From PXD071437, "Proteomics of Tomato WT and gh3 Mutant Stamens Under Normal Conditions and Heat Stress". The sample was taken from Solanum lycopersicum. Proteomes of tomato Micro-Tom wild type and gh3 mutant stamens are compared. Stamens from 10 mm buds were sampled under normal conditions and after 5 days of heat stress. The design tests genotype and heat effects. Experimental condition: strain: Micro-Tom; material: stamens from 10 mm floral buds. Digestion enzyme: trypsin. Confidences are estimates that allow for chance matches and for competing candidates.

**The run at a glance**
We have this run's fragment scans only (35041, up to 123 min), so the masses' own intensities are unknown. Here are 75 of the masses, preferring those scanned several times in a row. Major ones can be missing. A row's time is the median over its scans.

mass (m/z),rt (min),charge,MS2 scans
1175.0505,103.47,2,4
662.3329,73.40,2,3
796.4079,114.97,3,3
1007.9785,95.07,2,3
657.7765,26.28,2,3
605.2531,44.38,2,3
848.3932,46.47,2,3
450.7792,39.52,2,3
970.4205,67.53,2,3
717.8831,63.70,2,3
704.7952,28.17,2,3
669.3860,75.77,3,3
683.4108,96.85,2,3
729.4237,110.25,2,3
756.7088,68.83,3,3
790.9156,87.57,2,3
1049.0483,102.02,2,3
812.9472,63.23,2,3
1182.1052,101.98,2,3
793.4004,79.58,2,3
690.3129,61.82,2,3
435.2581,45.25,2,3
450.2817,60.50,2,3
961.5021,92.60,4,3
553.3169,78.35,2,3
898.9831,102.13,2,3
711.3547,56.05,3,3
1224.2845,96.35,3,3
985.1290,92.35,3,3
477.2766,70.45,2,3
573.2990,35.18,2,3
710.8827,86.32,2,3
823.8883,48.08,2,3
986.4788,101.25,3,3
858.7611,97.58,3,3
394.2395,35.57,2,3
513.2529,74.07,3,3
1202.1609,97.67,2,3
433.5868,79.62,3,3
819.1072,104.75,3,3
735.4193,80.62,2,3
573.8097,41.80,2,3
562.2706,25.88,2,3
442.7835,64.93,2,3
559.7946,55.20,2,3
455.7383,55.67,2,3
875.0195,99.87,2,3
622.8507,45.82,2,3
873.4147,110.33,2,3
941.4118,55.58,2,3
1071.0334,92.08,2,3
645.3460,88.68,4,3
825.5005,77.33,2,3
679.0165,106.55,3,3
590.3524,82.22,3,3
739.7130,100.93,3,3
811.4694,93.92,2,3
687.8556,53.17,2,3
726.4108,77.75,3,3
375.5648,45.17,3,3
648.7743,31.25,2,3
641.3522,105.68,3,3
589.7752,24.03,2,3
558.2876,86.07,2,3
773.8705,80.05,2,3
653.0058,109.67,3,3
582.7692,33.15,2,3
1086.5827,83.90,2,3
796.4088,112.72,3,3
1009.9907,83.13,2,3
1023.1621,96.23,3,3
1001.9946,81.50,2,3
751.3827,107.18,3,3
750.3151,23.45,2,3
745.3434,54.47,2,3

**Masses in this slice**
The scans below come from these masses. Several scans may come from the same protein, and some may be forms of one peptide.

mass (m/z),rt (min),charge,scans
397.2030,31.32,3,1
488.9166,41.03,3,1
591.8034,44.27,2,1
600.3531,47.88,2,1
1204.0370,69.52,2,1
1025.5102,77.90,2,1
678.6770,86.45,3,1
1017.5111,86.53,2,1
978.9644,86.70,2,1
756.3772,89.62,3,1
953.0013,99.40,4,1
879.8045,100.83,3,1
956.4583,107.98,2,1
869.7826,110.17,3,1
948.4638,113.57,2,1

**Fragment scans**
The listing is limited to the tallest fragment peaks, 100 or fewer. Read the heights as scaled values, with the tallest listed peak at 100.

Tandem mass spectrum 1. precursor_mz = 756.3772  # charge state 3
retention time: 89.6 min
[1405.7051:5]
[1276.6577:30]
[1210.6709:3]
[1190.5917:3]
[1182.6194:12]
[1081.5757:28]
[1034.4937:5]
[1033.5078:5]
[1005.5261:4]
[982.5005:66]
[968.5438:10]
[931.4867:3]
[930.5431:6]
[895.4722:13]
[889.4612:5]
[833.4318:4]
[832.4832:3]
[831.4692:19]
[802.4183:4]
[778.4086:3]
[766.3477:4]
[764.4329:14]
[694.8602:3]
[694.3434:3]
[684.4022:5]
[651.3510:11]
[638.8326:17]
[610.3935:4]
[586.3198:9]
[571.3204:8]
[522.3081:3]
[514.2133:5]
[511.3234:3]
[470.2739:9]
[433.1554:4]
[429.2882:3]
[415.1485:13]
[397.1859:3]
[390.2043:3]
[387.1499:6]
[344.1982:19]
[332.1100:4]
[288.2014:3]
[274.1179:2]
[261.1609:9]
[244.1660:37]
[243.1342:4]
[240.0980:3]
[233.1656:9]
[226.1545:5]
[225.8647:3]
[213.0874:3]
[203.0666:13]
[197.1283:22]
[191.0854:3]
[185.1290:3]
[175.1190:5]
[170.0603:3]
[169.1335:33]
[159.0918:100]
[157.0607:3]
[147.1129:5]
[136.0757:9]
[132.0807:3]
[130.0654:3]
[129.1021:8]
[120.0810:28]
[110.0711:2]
Proposed peptide: MSWPVFLEPSSEHEVGPIPK as its M+1 isotope
Assignment confidence: probable, 90%
Source protein: Fe2OG dioxygenase domain-containing protein (LOC101249699, A0A3Q7JJW7)
Peak assignments: {"147.1129": "y1", "244.1660": "y2", "511.3234": "y5", "610.3935": "y6", "1005.5261": "y9", "1276.6577": "y12", "638.8326": "y12++", "1405.7051": "y13", "833.4318": "y15++", "931.4867": "y17++", "129.1021": "y1-H2O", "226.1545": "y2-H2O", "694.3434": "y13-H2O++", "387.1499": "b3-H2O", "191.0854": "a2", "344.1982": "PVF internal", "390.2043": "FLE internal", "110.0711": "imm(H)", "120.0810": "imm(F)", "159.0918": "imm(W)"}

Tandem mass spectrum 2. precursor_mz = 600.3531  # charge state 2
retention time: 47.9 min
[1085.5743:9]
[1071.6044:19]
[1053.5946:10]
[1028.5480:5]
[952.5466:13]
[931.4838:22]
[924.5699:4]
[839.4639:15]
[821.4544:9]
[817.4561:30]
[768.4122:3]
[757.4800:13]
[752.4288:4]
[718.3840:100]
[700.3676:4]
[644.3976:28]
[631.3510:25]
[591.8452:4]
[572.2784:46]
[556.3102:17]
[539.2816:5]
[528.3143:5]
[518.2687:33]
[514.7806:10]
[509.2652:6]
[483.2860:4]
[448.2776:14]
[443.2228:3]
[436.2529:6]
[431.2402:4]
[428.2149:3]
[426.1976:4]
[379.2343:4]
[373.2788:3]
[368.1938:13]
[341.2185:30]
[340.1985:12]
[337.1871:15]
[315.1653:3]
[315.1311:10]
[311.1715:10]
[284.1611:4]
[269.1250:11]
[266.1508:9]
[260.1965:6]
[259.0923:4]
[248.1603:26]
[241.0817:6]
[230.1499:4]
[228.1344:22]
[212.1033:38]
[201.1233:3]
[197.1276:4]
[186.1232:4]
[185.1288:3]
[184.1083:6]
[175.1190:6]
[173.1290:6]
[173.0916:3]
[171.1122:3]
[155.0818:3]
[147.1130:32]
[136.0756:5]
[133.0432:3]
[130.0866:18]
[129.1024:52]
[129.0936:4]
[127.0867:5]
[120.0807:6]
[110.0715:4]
Proposed peptide: KGEQLPVSLTK
Assignment confidence: secure, 99%
Source protein: Mg-protoporphyrin IX chelatase (LOC101255435, A0A3Q7J6X7)
Peak assignments: {"147.1130": "y1", "248.1603": "y2", "448.2776": "y4", "644.3976": "y6", "757.4800": "y7", "1071.6044": "y10", "186.1232": "b2", "315.1653": "b3", "443.2228": "b4", "556.3102": "b5", "752.4288": "b7", "839.4639": "b8", "952.5466": "b9", "1053.5946": "b10", "129.1024": "y1-H2O", "130.0866": "y1-NH3", "230.1499": "y2-H2O", "426.1976": "b4-NH3", "539.2816": "b5-NH3", "821.4544": "b8-H2O", "528.3143": "a5", "591.8452": "p-NH3++", "266.1508": "PVS-H2O internal", "284.1611": "PVS internal", "315.1311": "GEQ internal", "428.2149": "GEQL internal"}
Probable co-eluting peptide: IGPNVSISANAR, charge 2, m/z 599.83; its peaks: b2 171.1122, y1 175.1190, y5 518.2687, y6 631.3510, y7 718.3840, y8 817.4561, y10 1028.5480, y11 1085.5743

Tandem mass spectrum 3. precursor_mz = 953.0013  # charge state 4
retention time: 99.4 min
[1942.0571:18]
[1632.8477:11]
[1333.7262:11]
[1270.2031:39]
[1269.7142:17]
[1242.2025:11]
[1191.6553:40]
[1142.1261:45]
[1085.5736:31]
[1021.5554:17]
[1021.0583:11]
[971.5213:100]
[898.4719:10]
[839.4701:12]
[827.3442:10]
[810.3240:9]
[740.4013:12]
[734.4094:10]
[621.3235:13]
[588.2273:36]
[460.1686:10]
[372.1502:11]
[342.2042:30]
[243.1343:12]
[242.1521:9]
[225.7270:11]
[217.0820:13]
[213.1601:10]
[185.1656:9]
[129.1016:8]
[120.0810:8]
Proposed peptide: SENEQPAATTLQGVVLEVPVIDLSKVDDDEEKLVK as its M+1 isotope
Assignment confidence: probable, 90%
Source protein: Fe2OG dioxygenase domain-containing protein (LOC101249699, A0A3Q7JJW7)
Peak assignments: {"1632.8477": "y14", "1942.0571": "y17", "971.5213": "y17++", "1021.0583": "y18++", "1085.5736": "y19++", "1142.1261": "y20++", "1191.6553": "y21++", "1269.7142": "y23++", "1333.7262": "y24++", "217.0820": "b2", "460.1686": "b4", "588.2273": "b5", "827.3442": "b8", "129.1016": "y1-H2O", "810.3240": "b8-NH3", "185.1656": "VL-CO internal", "213.1601": "VL internal", "242.1521": "LQ internal", "243.1343": "LE internal", "342.2042": "VLE internal", "372.1502": "NEQ internal", "1021.5554": "y18++ isotope"}

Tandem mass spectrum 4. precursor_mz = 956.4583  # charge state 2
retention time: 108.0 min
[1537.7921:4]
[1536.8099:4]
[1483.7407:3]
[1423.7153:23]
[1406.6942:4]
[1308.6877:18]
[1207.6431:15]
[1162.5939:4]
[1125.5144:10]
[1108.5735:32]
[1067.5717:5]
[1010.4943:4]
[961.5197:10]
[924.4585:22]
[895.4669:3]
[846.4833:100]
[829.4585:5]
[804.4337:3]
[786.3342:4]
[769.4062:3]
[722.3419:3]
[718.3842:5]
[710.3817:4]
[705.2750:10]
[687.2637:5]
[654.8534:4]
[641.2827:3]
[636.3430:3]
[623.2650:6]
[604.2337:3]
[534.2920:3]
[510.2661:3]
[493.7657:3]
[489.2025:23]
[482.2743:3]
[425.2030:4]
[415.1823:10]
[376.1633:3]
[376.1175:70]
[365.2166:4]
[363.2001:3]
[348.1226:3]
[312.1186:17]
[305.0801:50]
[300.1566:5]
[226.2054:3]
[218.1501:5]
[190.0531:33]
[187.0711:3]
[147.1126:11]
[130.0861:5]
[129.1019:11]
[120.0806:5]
Proposed peptide: [Acetyl]-M[Oxidation]DALDTVFDPLRDFAK
Assignment confidence: secure, 99%
Source protein: Protein transport protein Sec61 subunit gamma (LOC101243898, A0A3Q7H1D3)
Peak assignments: {"147.1126": "y1", "218.1501": "y2", "365.2166": "y3", "636.3430": "y5", "846.4833": "y7", "961.5197": "y8", "1108.5735": "y9", "1207.6431": "y10", "1308.6877": "y11", "654.8534": "y11++", "1423.7153": "y12", "1536.8099": "y13", "804.4337": "y14++", "190.0531": "b1", "305.0801": "b2", "376.1175": "b3", "489.2025": "b4", "604.2337": "b5", "705.2750": "b6", "129.1019": "y1-H2O", "130.0861": "y1-NH3", "829.4585": "y7-NH3", "1406.6942": "y12-NH3", "312.1186": "b3-CH4SO", "425.2030": "b4-CH4SO", "687.2637": "b6-H2O", "786.3342": "b7-H2O", "348.1226": "a3", "924.4585": "p-CH4SO++", "187.0711": "DA internal", "300.1566": "DAL internal", "415.1823": "DALD internal", "482.2743": "DPLR internal", "120.0806": "imm(F)"}
Probable co-eluting peptide: QKYENPLIIITENGMDDANSIFTSR, charge 3, m/z 957.14; its peaks: y3 363.2001, y4 510.2661, y6 710.3817, y8 895.4669, y9 1010.4943, y10 1125.5144

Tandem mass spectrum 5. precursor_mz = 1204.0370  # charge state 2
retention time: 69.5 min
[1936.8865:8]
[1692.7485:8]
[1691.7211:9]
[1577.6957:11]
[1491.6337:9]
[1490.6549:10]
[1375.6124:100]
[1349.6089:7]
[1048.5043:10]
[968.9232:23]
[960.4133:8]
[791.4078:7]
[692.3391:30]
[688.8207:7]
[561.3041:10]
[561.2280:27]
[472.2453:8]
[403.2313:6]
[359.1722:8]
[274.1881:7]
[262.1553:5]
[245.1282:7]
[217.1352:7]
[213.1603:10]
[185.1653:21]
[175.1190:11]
Proposed peptide: VISGDPFNSDPDDQEVMSAEVR
Assignment confidence: secure, 99%
Source protein: Mg-protoporphyrin IX chelatase (LOC101255435, A0A3Q7J6X7)
Peak assignments: {"175.1190": "y1", "274.1881": "y2", "403.2313": "y3", "561.3041": "y5", "692.3391": "y6", "791.4078": "y7", "1048.5043": "y9", "1375.6124": "y12", "1490.6549": "y13", "1577.6957": "y14", "1691.7211": "y15", "213.1603": "b2", "472.2453": "b5", "185.1653": "a2", "217.1352": "PF-CO internal", "245.1282": "PF internal", "359.1722": "PFN internal", "561.2280": "PFNSD internal"}

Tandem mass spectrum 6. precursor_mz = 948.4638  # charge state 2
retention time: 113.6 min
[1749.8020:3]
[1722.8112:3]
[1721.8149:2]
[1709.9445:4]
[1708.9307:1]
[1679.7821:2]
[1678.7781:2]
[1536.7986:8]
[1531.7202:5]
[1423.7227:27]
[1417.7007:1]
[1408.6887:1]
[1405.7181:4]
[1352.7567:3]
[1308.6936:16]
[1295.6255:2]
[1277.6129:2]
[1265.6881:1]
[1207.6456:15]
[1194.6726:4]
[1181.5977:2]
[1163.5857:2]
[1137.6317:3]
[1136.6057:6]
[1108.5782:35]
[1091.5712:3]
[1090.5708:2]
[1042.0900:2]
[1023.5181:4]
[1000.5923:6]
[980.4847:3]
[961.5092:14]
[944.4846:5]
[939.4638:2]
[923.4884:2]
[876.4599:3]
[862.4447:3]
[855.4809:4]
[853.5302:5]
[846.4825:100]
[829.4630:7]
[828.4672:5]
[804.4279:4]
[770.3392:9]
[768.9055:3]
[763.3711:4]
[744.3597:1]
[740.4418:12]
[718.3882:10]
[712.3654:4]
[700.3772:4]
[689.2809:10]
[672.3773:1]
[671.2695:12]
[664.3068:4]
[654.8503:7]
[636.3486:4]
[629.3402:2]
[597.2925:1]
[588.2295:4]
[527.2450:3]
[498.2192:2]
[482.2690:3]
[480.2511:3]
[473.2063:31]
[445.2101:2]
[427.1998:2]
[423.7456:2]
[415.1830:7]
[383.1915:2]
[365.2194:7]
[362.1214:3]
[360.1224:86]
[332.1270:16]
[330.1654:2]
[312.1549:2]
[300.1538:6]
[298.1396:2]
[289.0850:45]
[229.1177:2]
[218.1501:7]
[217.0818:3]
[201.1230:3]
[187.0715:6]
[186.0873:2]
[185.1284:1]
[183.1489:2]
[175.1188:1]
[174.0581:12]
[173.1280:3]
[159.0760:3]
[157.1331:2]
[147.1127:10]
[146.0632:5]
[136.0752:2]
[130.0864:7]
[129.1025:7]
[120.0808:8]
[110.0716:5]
Relative to scan 4, the neutral mass is about 15.99 Da lighter. Recurring here: scan 4's y8, y9, y10, y11, y11++, y12, y13 and y14++. Shifted by that mass: scan 4's b1 to 174.0581, b2 to 289.0850, b3 to 360.1224, b4 to 473.2063, b6 to 689.2809.
Proposed peptide: [Acetyl]-MDALDTVFDPLRDFAK
Assignment confidence: secure, 99%
Source protein: Protein transport protein Sec61 subunit gamma (LOC101243898, A0A3Q7H1D3)
Peak assignments: {"147.1127": "y1", "218.1501": "y2", "365.2194": "y3", "636.3486": "y5", "846.4825": "y7", "961.5092": "y8", "1108.5782": "y9", "1207.6456": "y10", "1308.6936": "y11", "654.8503": "y11++", "1423.7227": "y12", "712.3654": "y12++", "1536.7986": "y13", "768.9055": "y13++", "804.4279": "y14++", "174.0581": "b1", "289.0850": "b2", "360.1224": "b3", "473.2063": "b4", "588.2295": "b5", "689.2809": "b6", "1531.7202": "b13", "1678.7781": "b14", "1749.8020": "b15", "129.1025": "y1-H2O", "130.0864": "y1-NH3", "201.1230": "y2-NH3", "828.4672": "y7-H2O", "829.4630": "y7-NH3", "944.4846": "y8-NH3", "1090.5708": "y9-H2O", "1405.7181": "y12-H2O", "671.2695": "b6-H2O", "770.3392": "b7-H2O", "146.0632": "a1", "332.1270": "a3", "445.2101": "a4", "1721.8149": "a15", "939.4638": "p-H2O++", "157.1331": "AL-CO internal", "159.0760": "DA-CO internal", "185.1284": "AL internal", "187.0715": "DA internal", "217.0818": "DT internal", "229.1177": "LD internal", "300.1538": "DAL internal", "312.1549": "LDT-H2O internal", "330.1654": "LDT internal", "415.1830": "DALD internal", "482.2690": "DPLR internal", "629.3402": "PLRDF internal", "700.3772": "PLRDFA internal", "120.0808": "imm(F)", "1679.7821": "b14 isotope", "1722.8112": "a15 isotope"}

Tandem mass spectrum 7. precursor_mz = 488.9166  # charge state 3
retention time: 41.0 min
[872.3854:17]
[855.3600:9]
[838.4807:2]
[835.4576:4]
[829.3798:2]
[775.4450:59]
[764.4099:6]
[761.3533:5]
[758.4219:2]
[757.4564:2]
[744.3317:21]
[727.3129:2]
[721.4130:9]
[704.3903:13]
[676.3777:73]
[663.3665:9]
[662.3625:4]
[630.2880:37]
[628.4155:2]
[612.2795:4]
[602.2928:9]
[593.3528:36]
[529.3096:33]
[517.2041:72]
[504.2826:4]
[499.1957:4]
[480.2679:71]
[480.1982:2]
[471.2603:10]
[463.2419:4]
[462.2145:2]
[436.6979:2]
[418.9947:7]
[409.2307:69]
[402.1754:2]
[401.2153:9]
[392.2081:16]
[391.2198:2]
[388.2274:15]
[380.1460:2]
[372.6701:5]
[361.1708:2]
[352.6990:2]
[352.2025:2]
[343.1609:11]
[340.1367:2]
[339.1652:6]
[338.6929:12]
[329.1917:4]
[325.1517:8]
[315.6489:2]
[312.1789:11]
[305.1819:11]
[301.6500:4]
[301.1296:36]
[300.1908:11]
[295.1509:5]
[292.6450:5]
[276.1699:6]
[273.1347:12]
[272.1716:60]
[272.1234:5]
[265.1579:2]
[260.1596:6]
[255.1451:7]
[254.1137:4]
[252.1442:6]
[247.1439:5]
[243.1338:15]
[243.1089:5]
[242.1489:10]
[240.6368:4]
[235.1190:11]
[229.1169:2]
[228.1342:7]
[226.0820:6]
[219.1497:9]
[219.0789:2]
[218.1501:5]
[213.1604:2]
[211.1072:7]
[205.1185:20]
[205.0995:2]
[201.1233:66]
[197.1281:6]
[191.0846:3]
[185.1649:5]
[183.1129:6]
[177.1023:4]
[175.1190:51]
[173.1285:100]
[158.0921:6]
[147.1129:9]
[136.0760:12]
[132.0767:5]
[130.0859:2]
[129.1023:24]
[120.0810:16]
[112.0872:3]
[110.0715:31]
Proposed peptide: HYTDINQLAPHR
Assignment confidence: secure, 99%
Source protein: inorganic diphosphatase (A0A3Q7IRG5)
Peak assignments: {"175.1190": "y1", "312.1789": "y2", "409.2307": "y3", "205.1185": "y3++", "480.2679": "y4", "240.6368": "y4++", "593.3528": "y5", "721.4130": "y6", "835.4576": "y7", "301.1296": "b2", "402.1754": "b3", "517.2041": "b4", "630.2880": "b5", "315.6489": "b5++", "744.3317": "b6", "372.6701": "b6++", "872.3854": "b7", "436.6979": "b7++", "158.0921": "y1-NH3", "295.1509": "y2-NH3", "391.2198": "y3-H2O", "392.2081": "y3-NH3", "463.2419": "y4-NH3", "704.3903": "y6-NH3", "352.6990": "y6-NH3++", "499.1957": "b4-H2O", "612.2795": "b5-H2O", "727.3129": "b6-NH3", "855.3600": "b7-NH3", "273.1347": "a2", "602.2928": "a5", "201.1233": "DI-CO internal", "228.1342": "IN internal", "229.1169": "DI internal", "235.1190": "PH internal", "242.1489": "QL internal", "243.1089": "NQ internal", "343.1609": "DIN internal", "380.1460": "YTD internal", "110.0715": "imm(H)", "112.0872": "imm(R-NH3)", "136.0760": "imm(Y)"}

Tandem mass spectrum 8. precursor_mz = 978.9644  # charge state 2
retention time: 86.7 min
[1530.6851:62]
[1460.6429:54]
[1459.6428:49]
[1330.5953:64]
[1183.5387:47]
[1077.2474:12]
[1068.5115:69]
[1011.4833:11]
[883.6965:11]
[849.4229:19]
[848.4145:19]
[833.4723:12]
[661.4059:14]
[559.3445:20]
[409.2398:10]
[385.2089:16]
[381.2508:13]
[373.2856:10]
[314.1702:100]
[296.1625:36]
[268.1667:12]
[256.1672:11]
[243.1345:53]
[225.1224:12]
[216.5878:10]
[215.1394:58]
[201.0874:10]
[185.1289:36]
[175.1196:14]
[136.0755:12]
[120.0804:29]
Proposed peptide: ELALAEFDGYC[Carbamidomethyl]EGELIK
Assignment confidence: secure, 99%
Source protein: Nucleoid-associated protein (LOC101266487, A0A3Q7JSG3)
Peak assignments: {"373.2856": "y3", "559.3445": "y5", "848.4145": "y7", "1011.4833": "y8", "1068.5115": "y9", "1183.5387": "y10", "1330.5953": "y11", "1459.6428": "y12", "1530.6851": "y13", "243.1345": "b2", "314.1702": "b3", "225.1224": "b2-H2O", "296.1625": "b3-H2O", "409.2398": "b4-H2O", "215.1394": "a2", "185.1289": "LA internal", "201.0874": "AE internal", "256.1672": "ALA internal", "385.2089": "ALAE internal", "120.0804": "imm(F)", "136.0755": "imm(Y)", "849.4229": "y7 isotope", "1460.6429": "y12 isotope"}

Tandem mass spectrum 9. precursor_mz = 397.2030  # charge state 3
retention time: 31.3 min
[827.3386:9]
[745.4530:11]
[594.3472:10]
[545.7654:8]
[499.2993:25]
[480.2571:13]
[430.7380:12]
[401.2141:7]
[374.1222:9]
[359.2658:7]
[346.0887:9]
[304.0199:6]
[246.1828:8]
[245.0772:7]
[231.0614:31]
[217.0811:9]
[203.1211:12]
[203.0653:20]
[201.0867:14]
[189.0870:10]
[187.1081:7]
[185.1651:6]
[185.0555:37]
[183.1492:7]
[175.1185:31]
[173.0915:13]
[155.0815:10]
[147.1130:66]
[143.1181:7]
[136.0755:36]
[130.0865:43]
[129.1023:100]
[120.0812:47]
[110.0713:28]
Proposed peptide: VDDDEEKLVK
Assignment confidence: secure, 99%
Source protein: Fe2OG dioxygenase domain-containing protein (LOC101249699, A0A3Q7JJW7)
Peak assignments: {"147.1130": "y1", "246.1828": "y2", "359.2658": "y3", "745.4530": "y6", "430.7380": "y7++", "545.7654": "y9++", "129.1023": "y1-H2O", "130.0865": "y1-NH3", "187.1081": "a2", "346.0887": "DDD internal", "374.1222": "DEE internal"}

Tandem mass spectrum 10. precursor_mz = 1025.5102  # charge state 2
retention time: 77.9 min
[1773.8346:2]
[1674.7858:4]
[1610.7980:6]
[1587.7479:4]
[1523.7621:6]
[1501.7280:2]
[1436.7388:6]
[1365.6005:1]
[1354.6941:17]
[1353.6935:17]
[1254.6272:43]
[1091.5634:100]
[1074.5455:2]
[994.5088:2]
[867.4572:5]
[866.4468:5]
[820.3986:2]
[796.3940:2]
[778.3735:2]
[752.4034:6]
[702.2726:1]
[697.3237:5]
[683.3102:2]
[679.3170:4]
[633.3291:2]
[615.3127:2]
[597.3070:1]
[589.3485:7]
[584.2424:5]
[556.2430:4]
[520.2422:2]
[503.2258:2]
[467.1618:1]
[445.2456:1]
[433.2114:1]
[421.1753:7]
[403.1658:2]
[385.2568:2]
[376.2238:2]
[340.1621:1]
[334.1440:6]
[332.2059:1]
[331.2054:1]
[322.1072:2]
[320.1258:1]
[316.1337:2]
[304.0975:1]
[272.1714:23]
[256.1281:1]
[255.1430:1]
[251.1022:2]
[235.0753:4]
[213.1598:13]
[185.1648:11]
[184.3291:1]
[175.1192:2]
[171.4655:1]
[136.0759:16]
Proposed peptide: VLYSSM[Oxidation]VYPQNYGFIPR
Assignment confidence: secure, 99%
Source protein: inorganic diphosphatase (A0A3Q7IRG5)
Peak assignments: {"175.1192": "y1", "272.1714": "y2", "385.2568": "y3", "589.3485": "y5", "752.4034": "y6", "866.4468": "y7", "994.5088": "y8", "1091.5634": "y9", "1254.6272": "y10", "1353.6935": "y11", "1587.7479": "y13", "1674.7858": "y14", "213.1598": "b2", "376.2238": "b3", "697.3237": "b6", "796.3940": "b7", "255.1430": "y2-NH3", "1074.5455": "y9-NH3", "1436.7388": "y12-CH4SO", "1523.7621": "y13-CH4SO", "1610.7980": "y14-CH4SO", "445.2456": "b4-H2O", "633.3291": "b6-CH4SO", "679.3170": "b6-H2O", "778.3735": "b7-H2O", "185.1648": "a2", "235.0753": "SM[Oxidation] internal", "251.1022": "YS internal", "304.0975": "SSM[Oxidation]-H2O internal", "316.1337": "SM[Oxidation]V-H2O internal", "322.1072": "SSM[Oxidation] internal", "334.1440": "SM[Oxidation]V internal", "340.1621": "PQN internal", "421.1753": "SSM[Oxidation]V internal", "503.2258": "YPQN internal", "136.0759": "imm(Y)", "867.4572": "y7 isotope", "1354.6941": "y11 isotope"}

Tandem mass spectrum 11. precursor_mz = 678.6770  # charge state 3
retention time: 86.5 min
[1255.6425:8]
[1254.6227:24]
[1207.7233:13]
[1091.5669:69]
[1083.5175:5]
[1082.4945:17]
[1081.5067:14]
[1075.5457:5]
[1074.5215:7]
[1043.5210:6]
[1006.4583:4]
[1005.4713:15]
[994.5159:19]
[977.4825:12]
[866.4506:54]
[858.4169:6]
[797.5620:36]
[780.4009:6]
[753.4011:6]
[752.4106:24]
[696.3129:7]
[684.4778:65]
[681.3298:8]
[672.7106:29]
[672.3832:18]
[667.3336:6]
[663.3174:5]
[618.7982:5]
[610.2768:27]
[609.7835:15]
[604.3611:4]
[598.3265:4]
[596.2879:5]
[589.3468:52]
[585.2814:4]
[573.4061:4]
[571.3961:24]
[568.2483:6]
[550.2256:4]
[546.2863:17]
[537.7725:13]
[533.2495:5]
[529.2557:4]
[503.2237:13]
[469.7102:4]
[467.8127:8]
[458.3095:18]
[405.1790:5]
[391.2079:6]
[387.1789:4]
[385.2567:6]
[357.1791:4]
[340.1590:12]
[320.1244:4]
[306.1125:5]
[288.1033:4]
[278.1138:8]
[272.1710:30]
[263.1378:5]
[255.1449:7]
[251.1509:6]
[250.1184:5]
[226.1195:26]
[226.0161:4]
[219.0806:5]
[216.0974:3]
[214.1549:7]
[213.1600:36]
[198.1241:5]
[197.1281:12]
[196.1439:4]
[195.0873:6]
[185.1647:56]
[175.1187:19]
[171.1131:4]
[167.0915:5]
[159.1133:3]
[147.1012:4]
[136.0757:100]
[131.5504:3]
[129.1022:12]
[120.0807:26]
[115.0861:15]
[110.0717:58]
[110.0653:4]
Against scan 10, the neutral mass is about 16.00 Da lighter. The peaks in common include scan 10's y2, y3, y5, y6, y7, y8, y9 and y10. Moved by the same mass: that scan's b6 to 681.3298, b7 to 780.4009.
Proposed peptide: VLYSSMVYPQNYGFIPR
Assignment confidence: secure, 99%
Source protein: inorganic diphosphatase (A0A3Q7IRG5)
Peak assignments: {"175.1187": "y1", "272.1710": "y2", "385.2567": "y3", "589.3468": "y5", "752.4106": "y6", "866.4506": "y7", "994.5159": "y8", "1091.5669": "y9", "546.2863": "y9++", "1254.6227": "y10", "213.1600": "b2", "681.3298": "b6", "780.4009": "b7", "255.1449": "y2-NH3", "977.4825": "y8-NH3", "537.7725": "y9-NH3++", "663.3174": "b6-H2O", "185.1647": "a2", "198.1241": "PQ-CO internal", "219.0806": "SM internal", "226.1195": "PQ internal", "250.1184": "NY-CO internal", "263.1378": "VY internal", "278.1138": "NY internal", "288.1033": "SSM-H2O internal", "306.1125": "SSM internal", "405.1790": "SSMV internal", "503.2237": "YPQN internal", "120.0807": "imm(F)", "136.0757": "imm(Y)"}

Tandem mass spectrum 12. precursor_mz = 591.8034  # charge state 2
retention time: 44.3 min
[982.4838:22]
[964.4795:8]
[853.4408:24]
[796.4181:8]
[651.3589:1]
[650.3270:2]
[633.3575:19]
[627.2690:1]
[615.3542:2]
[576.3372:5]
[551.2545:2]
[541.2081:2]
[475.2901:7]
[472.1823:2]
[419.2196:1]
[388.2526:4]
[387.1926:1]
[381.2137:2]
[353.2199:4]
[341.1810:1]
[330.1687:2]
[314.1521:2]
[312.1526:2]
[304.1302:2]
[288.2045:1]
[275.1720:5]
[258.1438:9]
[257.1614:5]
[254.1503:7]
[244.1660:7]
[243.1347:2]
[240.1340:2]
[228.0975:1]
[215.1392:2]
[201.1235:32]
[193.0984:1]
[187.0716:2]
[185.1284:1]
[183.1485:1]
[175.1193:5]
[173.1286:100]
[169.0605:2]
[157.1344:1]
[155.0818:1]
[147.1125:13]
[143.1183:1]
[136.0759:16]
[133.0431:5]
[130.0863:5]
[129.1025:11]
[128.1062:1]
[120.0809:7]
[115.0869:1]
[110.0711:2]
Proposed peptide: SLEGYGTSLQK
Assignment confidence: secure, 99%
Source protein: Fe2OG dioxygenase domain-containing protein (LOC101249699, A0A3Q7JJW7)
Peak assignments: {"147.1125": "y1", "275.1720": "y2", "388.2526": "y3", "475.2901": "y4", "576.3372": "y5", "633.3575": "y6", "796.4181": "y7", "853.4408": "y8", "982.4838": "y9", "201.1235": "b2", "330.1687": "b3", "387.1926": "b4", "129.1025": "y1-H2O", "130.0863": "y1-NH3", "257.1614": "y2-H2O", "258.1438": "y2-NH3", "615.3542": "y6-H2O", "964.4795": "y9-H2O", "312.1526": "b3-H2O", "173.1286": "a2", "169.0605": "EG-H2O internal", "187.0716": "EG internal", "215.1392": "LE-CO internal", "243.1347": "LE internal", "136.0759": "imm(Y)"}

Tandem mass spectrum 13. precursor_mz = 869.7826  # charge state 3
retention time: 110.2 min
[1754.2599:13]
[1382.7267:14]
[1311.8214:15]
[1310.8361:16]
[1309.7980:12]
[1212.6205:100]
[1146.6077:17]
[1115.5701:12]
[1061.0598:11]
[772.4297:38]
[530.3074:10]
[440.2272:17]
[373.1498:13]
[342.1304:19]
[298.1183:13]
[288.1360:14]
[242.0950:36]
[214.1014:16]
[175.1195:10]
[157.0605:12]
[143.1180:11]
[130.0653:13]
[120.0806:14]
Proposed peptide: EWGIFQVINHGIPDEVIENLQR as its M+1 isotope
Assignment confidence: probable, 85%
Source protein: Fe2OG dioxygenase domain-containing protein (LOC101249699, A0A3Q7JJW7)
Peak assignments: {"175.1195": "y1", "530.3074": "y4", "772.4297": "y6", "1115.5701": "y9", "1212.6205": "y10", "1382.7267": "y12", "1061.0598": "y18++", "373.1498": "b3", "298.1183": "b2-H2O", "288.1360": "a2", "342.1304": "PDE internal", "120.0806": "imm(F)"}

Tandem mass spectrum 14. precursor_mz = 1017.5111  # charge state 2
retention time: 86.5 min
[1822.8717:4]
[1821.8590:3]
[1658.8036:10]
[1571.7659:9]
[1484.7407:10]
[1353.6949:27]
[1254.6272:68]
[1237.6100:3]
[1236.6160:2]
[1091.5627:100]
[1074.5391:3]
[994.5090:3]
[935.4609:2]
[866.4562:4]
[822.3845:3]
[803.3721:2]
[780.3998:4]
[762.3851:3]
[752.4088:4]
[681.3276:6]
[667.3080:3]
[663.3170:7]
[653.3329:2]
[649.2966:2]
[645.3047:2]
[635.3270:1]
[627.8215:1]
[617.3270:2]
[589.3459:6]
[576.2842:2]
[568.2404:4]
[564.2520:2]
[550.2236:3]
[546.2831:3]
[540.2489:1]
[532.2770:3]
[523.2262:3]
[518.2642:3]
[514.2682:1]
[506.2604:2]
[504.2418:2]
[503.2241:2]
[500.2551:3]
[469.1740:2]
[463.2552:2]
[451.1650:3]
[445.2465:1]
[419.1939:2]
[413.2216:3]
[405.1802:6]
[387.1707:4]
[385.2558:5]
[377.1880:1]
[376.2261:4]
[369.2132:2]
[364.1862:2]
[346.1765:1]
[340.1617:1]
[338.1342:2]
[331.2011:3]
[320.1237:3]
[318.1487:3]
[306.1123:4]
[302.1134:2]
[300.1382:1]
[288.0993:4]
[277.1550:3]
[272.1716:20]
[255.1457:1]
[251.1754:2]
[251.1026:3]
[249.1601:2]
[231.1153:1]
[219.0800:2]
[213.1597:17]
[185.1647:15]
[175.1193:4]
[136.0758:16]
Same neutral mass as scan 11, in a different charge state and at about the same time. The peaks in common include that scan's y3, y5, y6, y7, y8, y9, y9++ and y10.
Proposed peptide: VLYSSMVYPQNYGFIPR
Assignment confidence: secure, 99%
Source protein: inorganic diphosphatase (A0A3Q7IRG5)
Peak assignments: {"175.1193": "y1", "272.1716": "y2", "385.2558": "y3", "589.3459": "y5", "752.4088": "y6", "866.4562": "y7", "994.5090": "y8", "1091.5627": "y9", "546.2831": "y9++", "1254.6272": "y10", "627.8215": "y10++", "1353.6949": "y11", "1484.7407": "y12", "1571.7659": "y13", "1658.8036": "y14", "1821.8590": "y15", "213.1597": "b2", "376.2261": "b3", "463.2552": "b4", "681.3276": "b6", "780.3998": "b7", "255.1457": "y2-NH3", "1074.5391": "y9-NH3", "1237.6100": "y10-NH3", "445.2465": "b4-H2O", "532.2770": "b5-H2O", "663.3170": "b6-H2O", "762.3851": "b7-H2O", "185.1647": "a2", "653.3329": "a6", "219.0800": "SM internal", "231.1153": "MV internal", "249.1601": "LY-CO internal", "251.1026": "YS internal", "277.1550": "LY internal", "288.0993": "SSM-H2O internal", "300.1382": "SMV-H2O internal", "306.1123": "SSM internal", "318.1487": "SMV internal", "320.1237": "YSS-H2O internal", "338.1342": "YSS internal", "340.1617": "PQN internal", "346.1765": "LYS-H2O internal", "364.1862": "LYS internal", "405.1802": "SSMV internal", "469.1740": "YSSM internal", "503.2241": "YPQN internal", "136.0758": "imm(Y)", "1822.8717": "y15 isotope"}

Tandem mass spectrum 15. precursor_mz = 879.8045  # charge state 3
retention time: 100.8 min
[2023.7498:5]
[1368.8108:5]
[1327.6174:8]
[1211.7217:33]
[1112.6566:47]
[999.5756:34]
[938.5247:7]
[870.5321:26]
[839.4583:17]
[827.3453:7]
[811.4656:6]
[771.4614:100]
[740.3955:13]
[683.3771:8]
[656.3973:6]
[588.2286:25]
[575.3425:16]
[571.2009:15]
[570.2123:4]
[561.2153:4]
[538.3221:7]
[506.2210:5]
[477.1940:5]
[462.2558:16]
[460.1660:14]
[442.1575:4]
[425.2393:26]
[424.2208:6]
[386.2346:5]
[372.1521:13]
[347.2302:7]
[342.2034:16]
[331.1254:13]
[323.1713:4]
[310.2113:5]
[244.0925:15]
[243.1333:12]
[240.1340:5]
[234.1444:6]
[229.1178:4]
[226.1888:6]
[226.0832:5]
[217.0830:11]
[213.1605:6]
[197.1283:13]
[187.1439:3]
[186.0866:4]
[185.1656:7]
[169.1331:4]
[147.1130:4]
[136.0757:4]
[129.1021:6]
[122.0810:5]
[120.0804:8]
Proposed peptide: SENEQPAATTLQGVVLEVPVIDLSK
Assignment confidence: secure, 99%
Source protein: Fe2OG dioxygenase domain-containing protein (LOC101249699, A0A3Q7JJW7)
Peak assignments: {"147.1130": "y1", "234.1444": "y2", "347.2302": "y3", "462.2558": "y4", "575.3425": "y5", "771.4614": "y7", "386.2346": "y7++", "870.5321": "y8", "999.5756": "y9", "1112.6566": "y10", "1211.7217": "y11", "217.0830": "b2", "331.1254": "b3", "460.1660": "b4", "588.2286": "b5", "827.3453": "b8", "1327.6174": "b13", "129.1021": "y1-H2O", "656.3973": "y6-H2O", "442.1575": "b4-H2O", "570.2123": "b5-H2O", "571.2009": "b5-NH3", "169.1331": "VP-CO internal", "185.1656": "VL-CO internal", "186.0866": "QG internal", "197.1283": "VP internal", "213.1605": "VL internal", "226.0832": "EN-H2O internal", "229.1178": "EV internal", "240.1340": "PAA internal", "243.1333": "LE internal", "244.0925": "EN internal", "310.2113": "PVI internal", "342.2034": "VLE internal", "372.1521": "NEQ internal", "425.2393": "EVPV internal", "538.3221": "PVIDL internal"}

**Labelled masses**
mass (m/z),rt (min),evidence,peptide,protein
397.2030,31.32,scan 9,VDDDEEKLVK,Fe2OG dioxygenase domain-containing protein (A0A3Q7JJW7)
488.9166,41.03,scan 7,HYTDINQLAPHR,inorganic diphosphatase (A0A3Q7IRG5)
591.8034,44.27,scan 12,SLEGYGTSLQK,Fe2OG dioxygenase domain-containing protein (A0A3Q7JJW7)
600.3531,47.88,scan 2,KGEQLPVSLTK,Mg-protoporphyrin IX chelatase (A0A3Q7J6X7)
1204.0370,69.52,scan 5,VISGDPFNSDPDDQEVMSAEVR,Mg-protoporphyrin IX chelatase (A0A3Q7J6X7)
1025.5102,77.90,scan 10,VLYSSM[Oxidation]VYPQNYGFIPR,inorganic diphosphatase (A0A3Q7IRG5)
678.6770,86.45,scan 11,VLYSSMVYPQNYGFIPR,inorganic diphosphatase (A0A3Q7IRG5)
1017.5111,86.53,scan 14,VLYSSMVYPQNYGFIPR,inorganic diphosphatase (A0A3Q7IRG5)
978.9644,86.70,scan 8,ELALAEFDGYC[Carbamidomethyl]EGELIK,Nucleoid-associated protein (A0A3Q7JSG3)
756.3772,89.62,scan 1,MSWPVFLEPSSEHEVGPIPK as its M+1 isotope,Fe2OG dioxygenase domain-containing protein (A0A3Q7JJW7)
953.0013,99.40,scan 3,SENEQPAATTLQGVVLEVPVIDLSKVDDDEEKLVK as its M+1 isotope,Fe2OG dioxygenase domain-containing protein (A0A3Q7JJW7)
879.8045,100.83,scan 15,SENEQPAATTLQGVVLEVPVIDLSK,Fe2OG dioxygenase domain-containing protein (A0A3Q7JJW7)
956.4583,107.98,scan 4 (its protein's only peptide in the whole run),[Acetyl]-M[Oxidation]DALDTVFDPLRDFAK,Protein transport protein Sec61 subunit gamma (A0A3Q7H1D3) (rests on one peptide)
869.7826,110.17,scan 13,EWGIFQVINHGIPDEVIENLQR as its M+1 isotope,Fe2OG dioxygenase domain-containing protein (A0A3Q7JJW7)
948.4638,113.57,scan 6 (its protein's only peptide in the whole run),[Acetyl]-MDALDTVFDPLRDFAK,Protein transport protein Sec61 subunit gamma (A0A3Q7H1D3) (rests on one peptide)

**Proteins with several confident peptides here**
- Scans 1, 3, 9, 12, 13 and 15: 6 peptides of Fe2OG dioxygenase domain-containing protein (LOC101249699, A0A3Q7JJW7). These scans cover residues 40-74, 82-103, 128-138 and 305-324 of its 352 residues.
- Scans 2 and 5: 2 peptides of Mg-protoporphyrin IX chelatase (LOC101255435, A0A3Q7J6X7). These scans cover residues 144-165 and 170-180 of its 427 residues.
- Scans 7, 10, 11 and 14: 2 peptides of inorganic diphosphatase (A0A3Q7IRG5). These scans cover residues 48-64 and 121-132 of its 183 residues.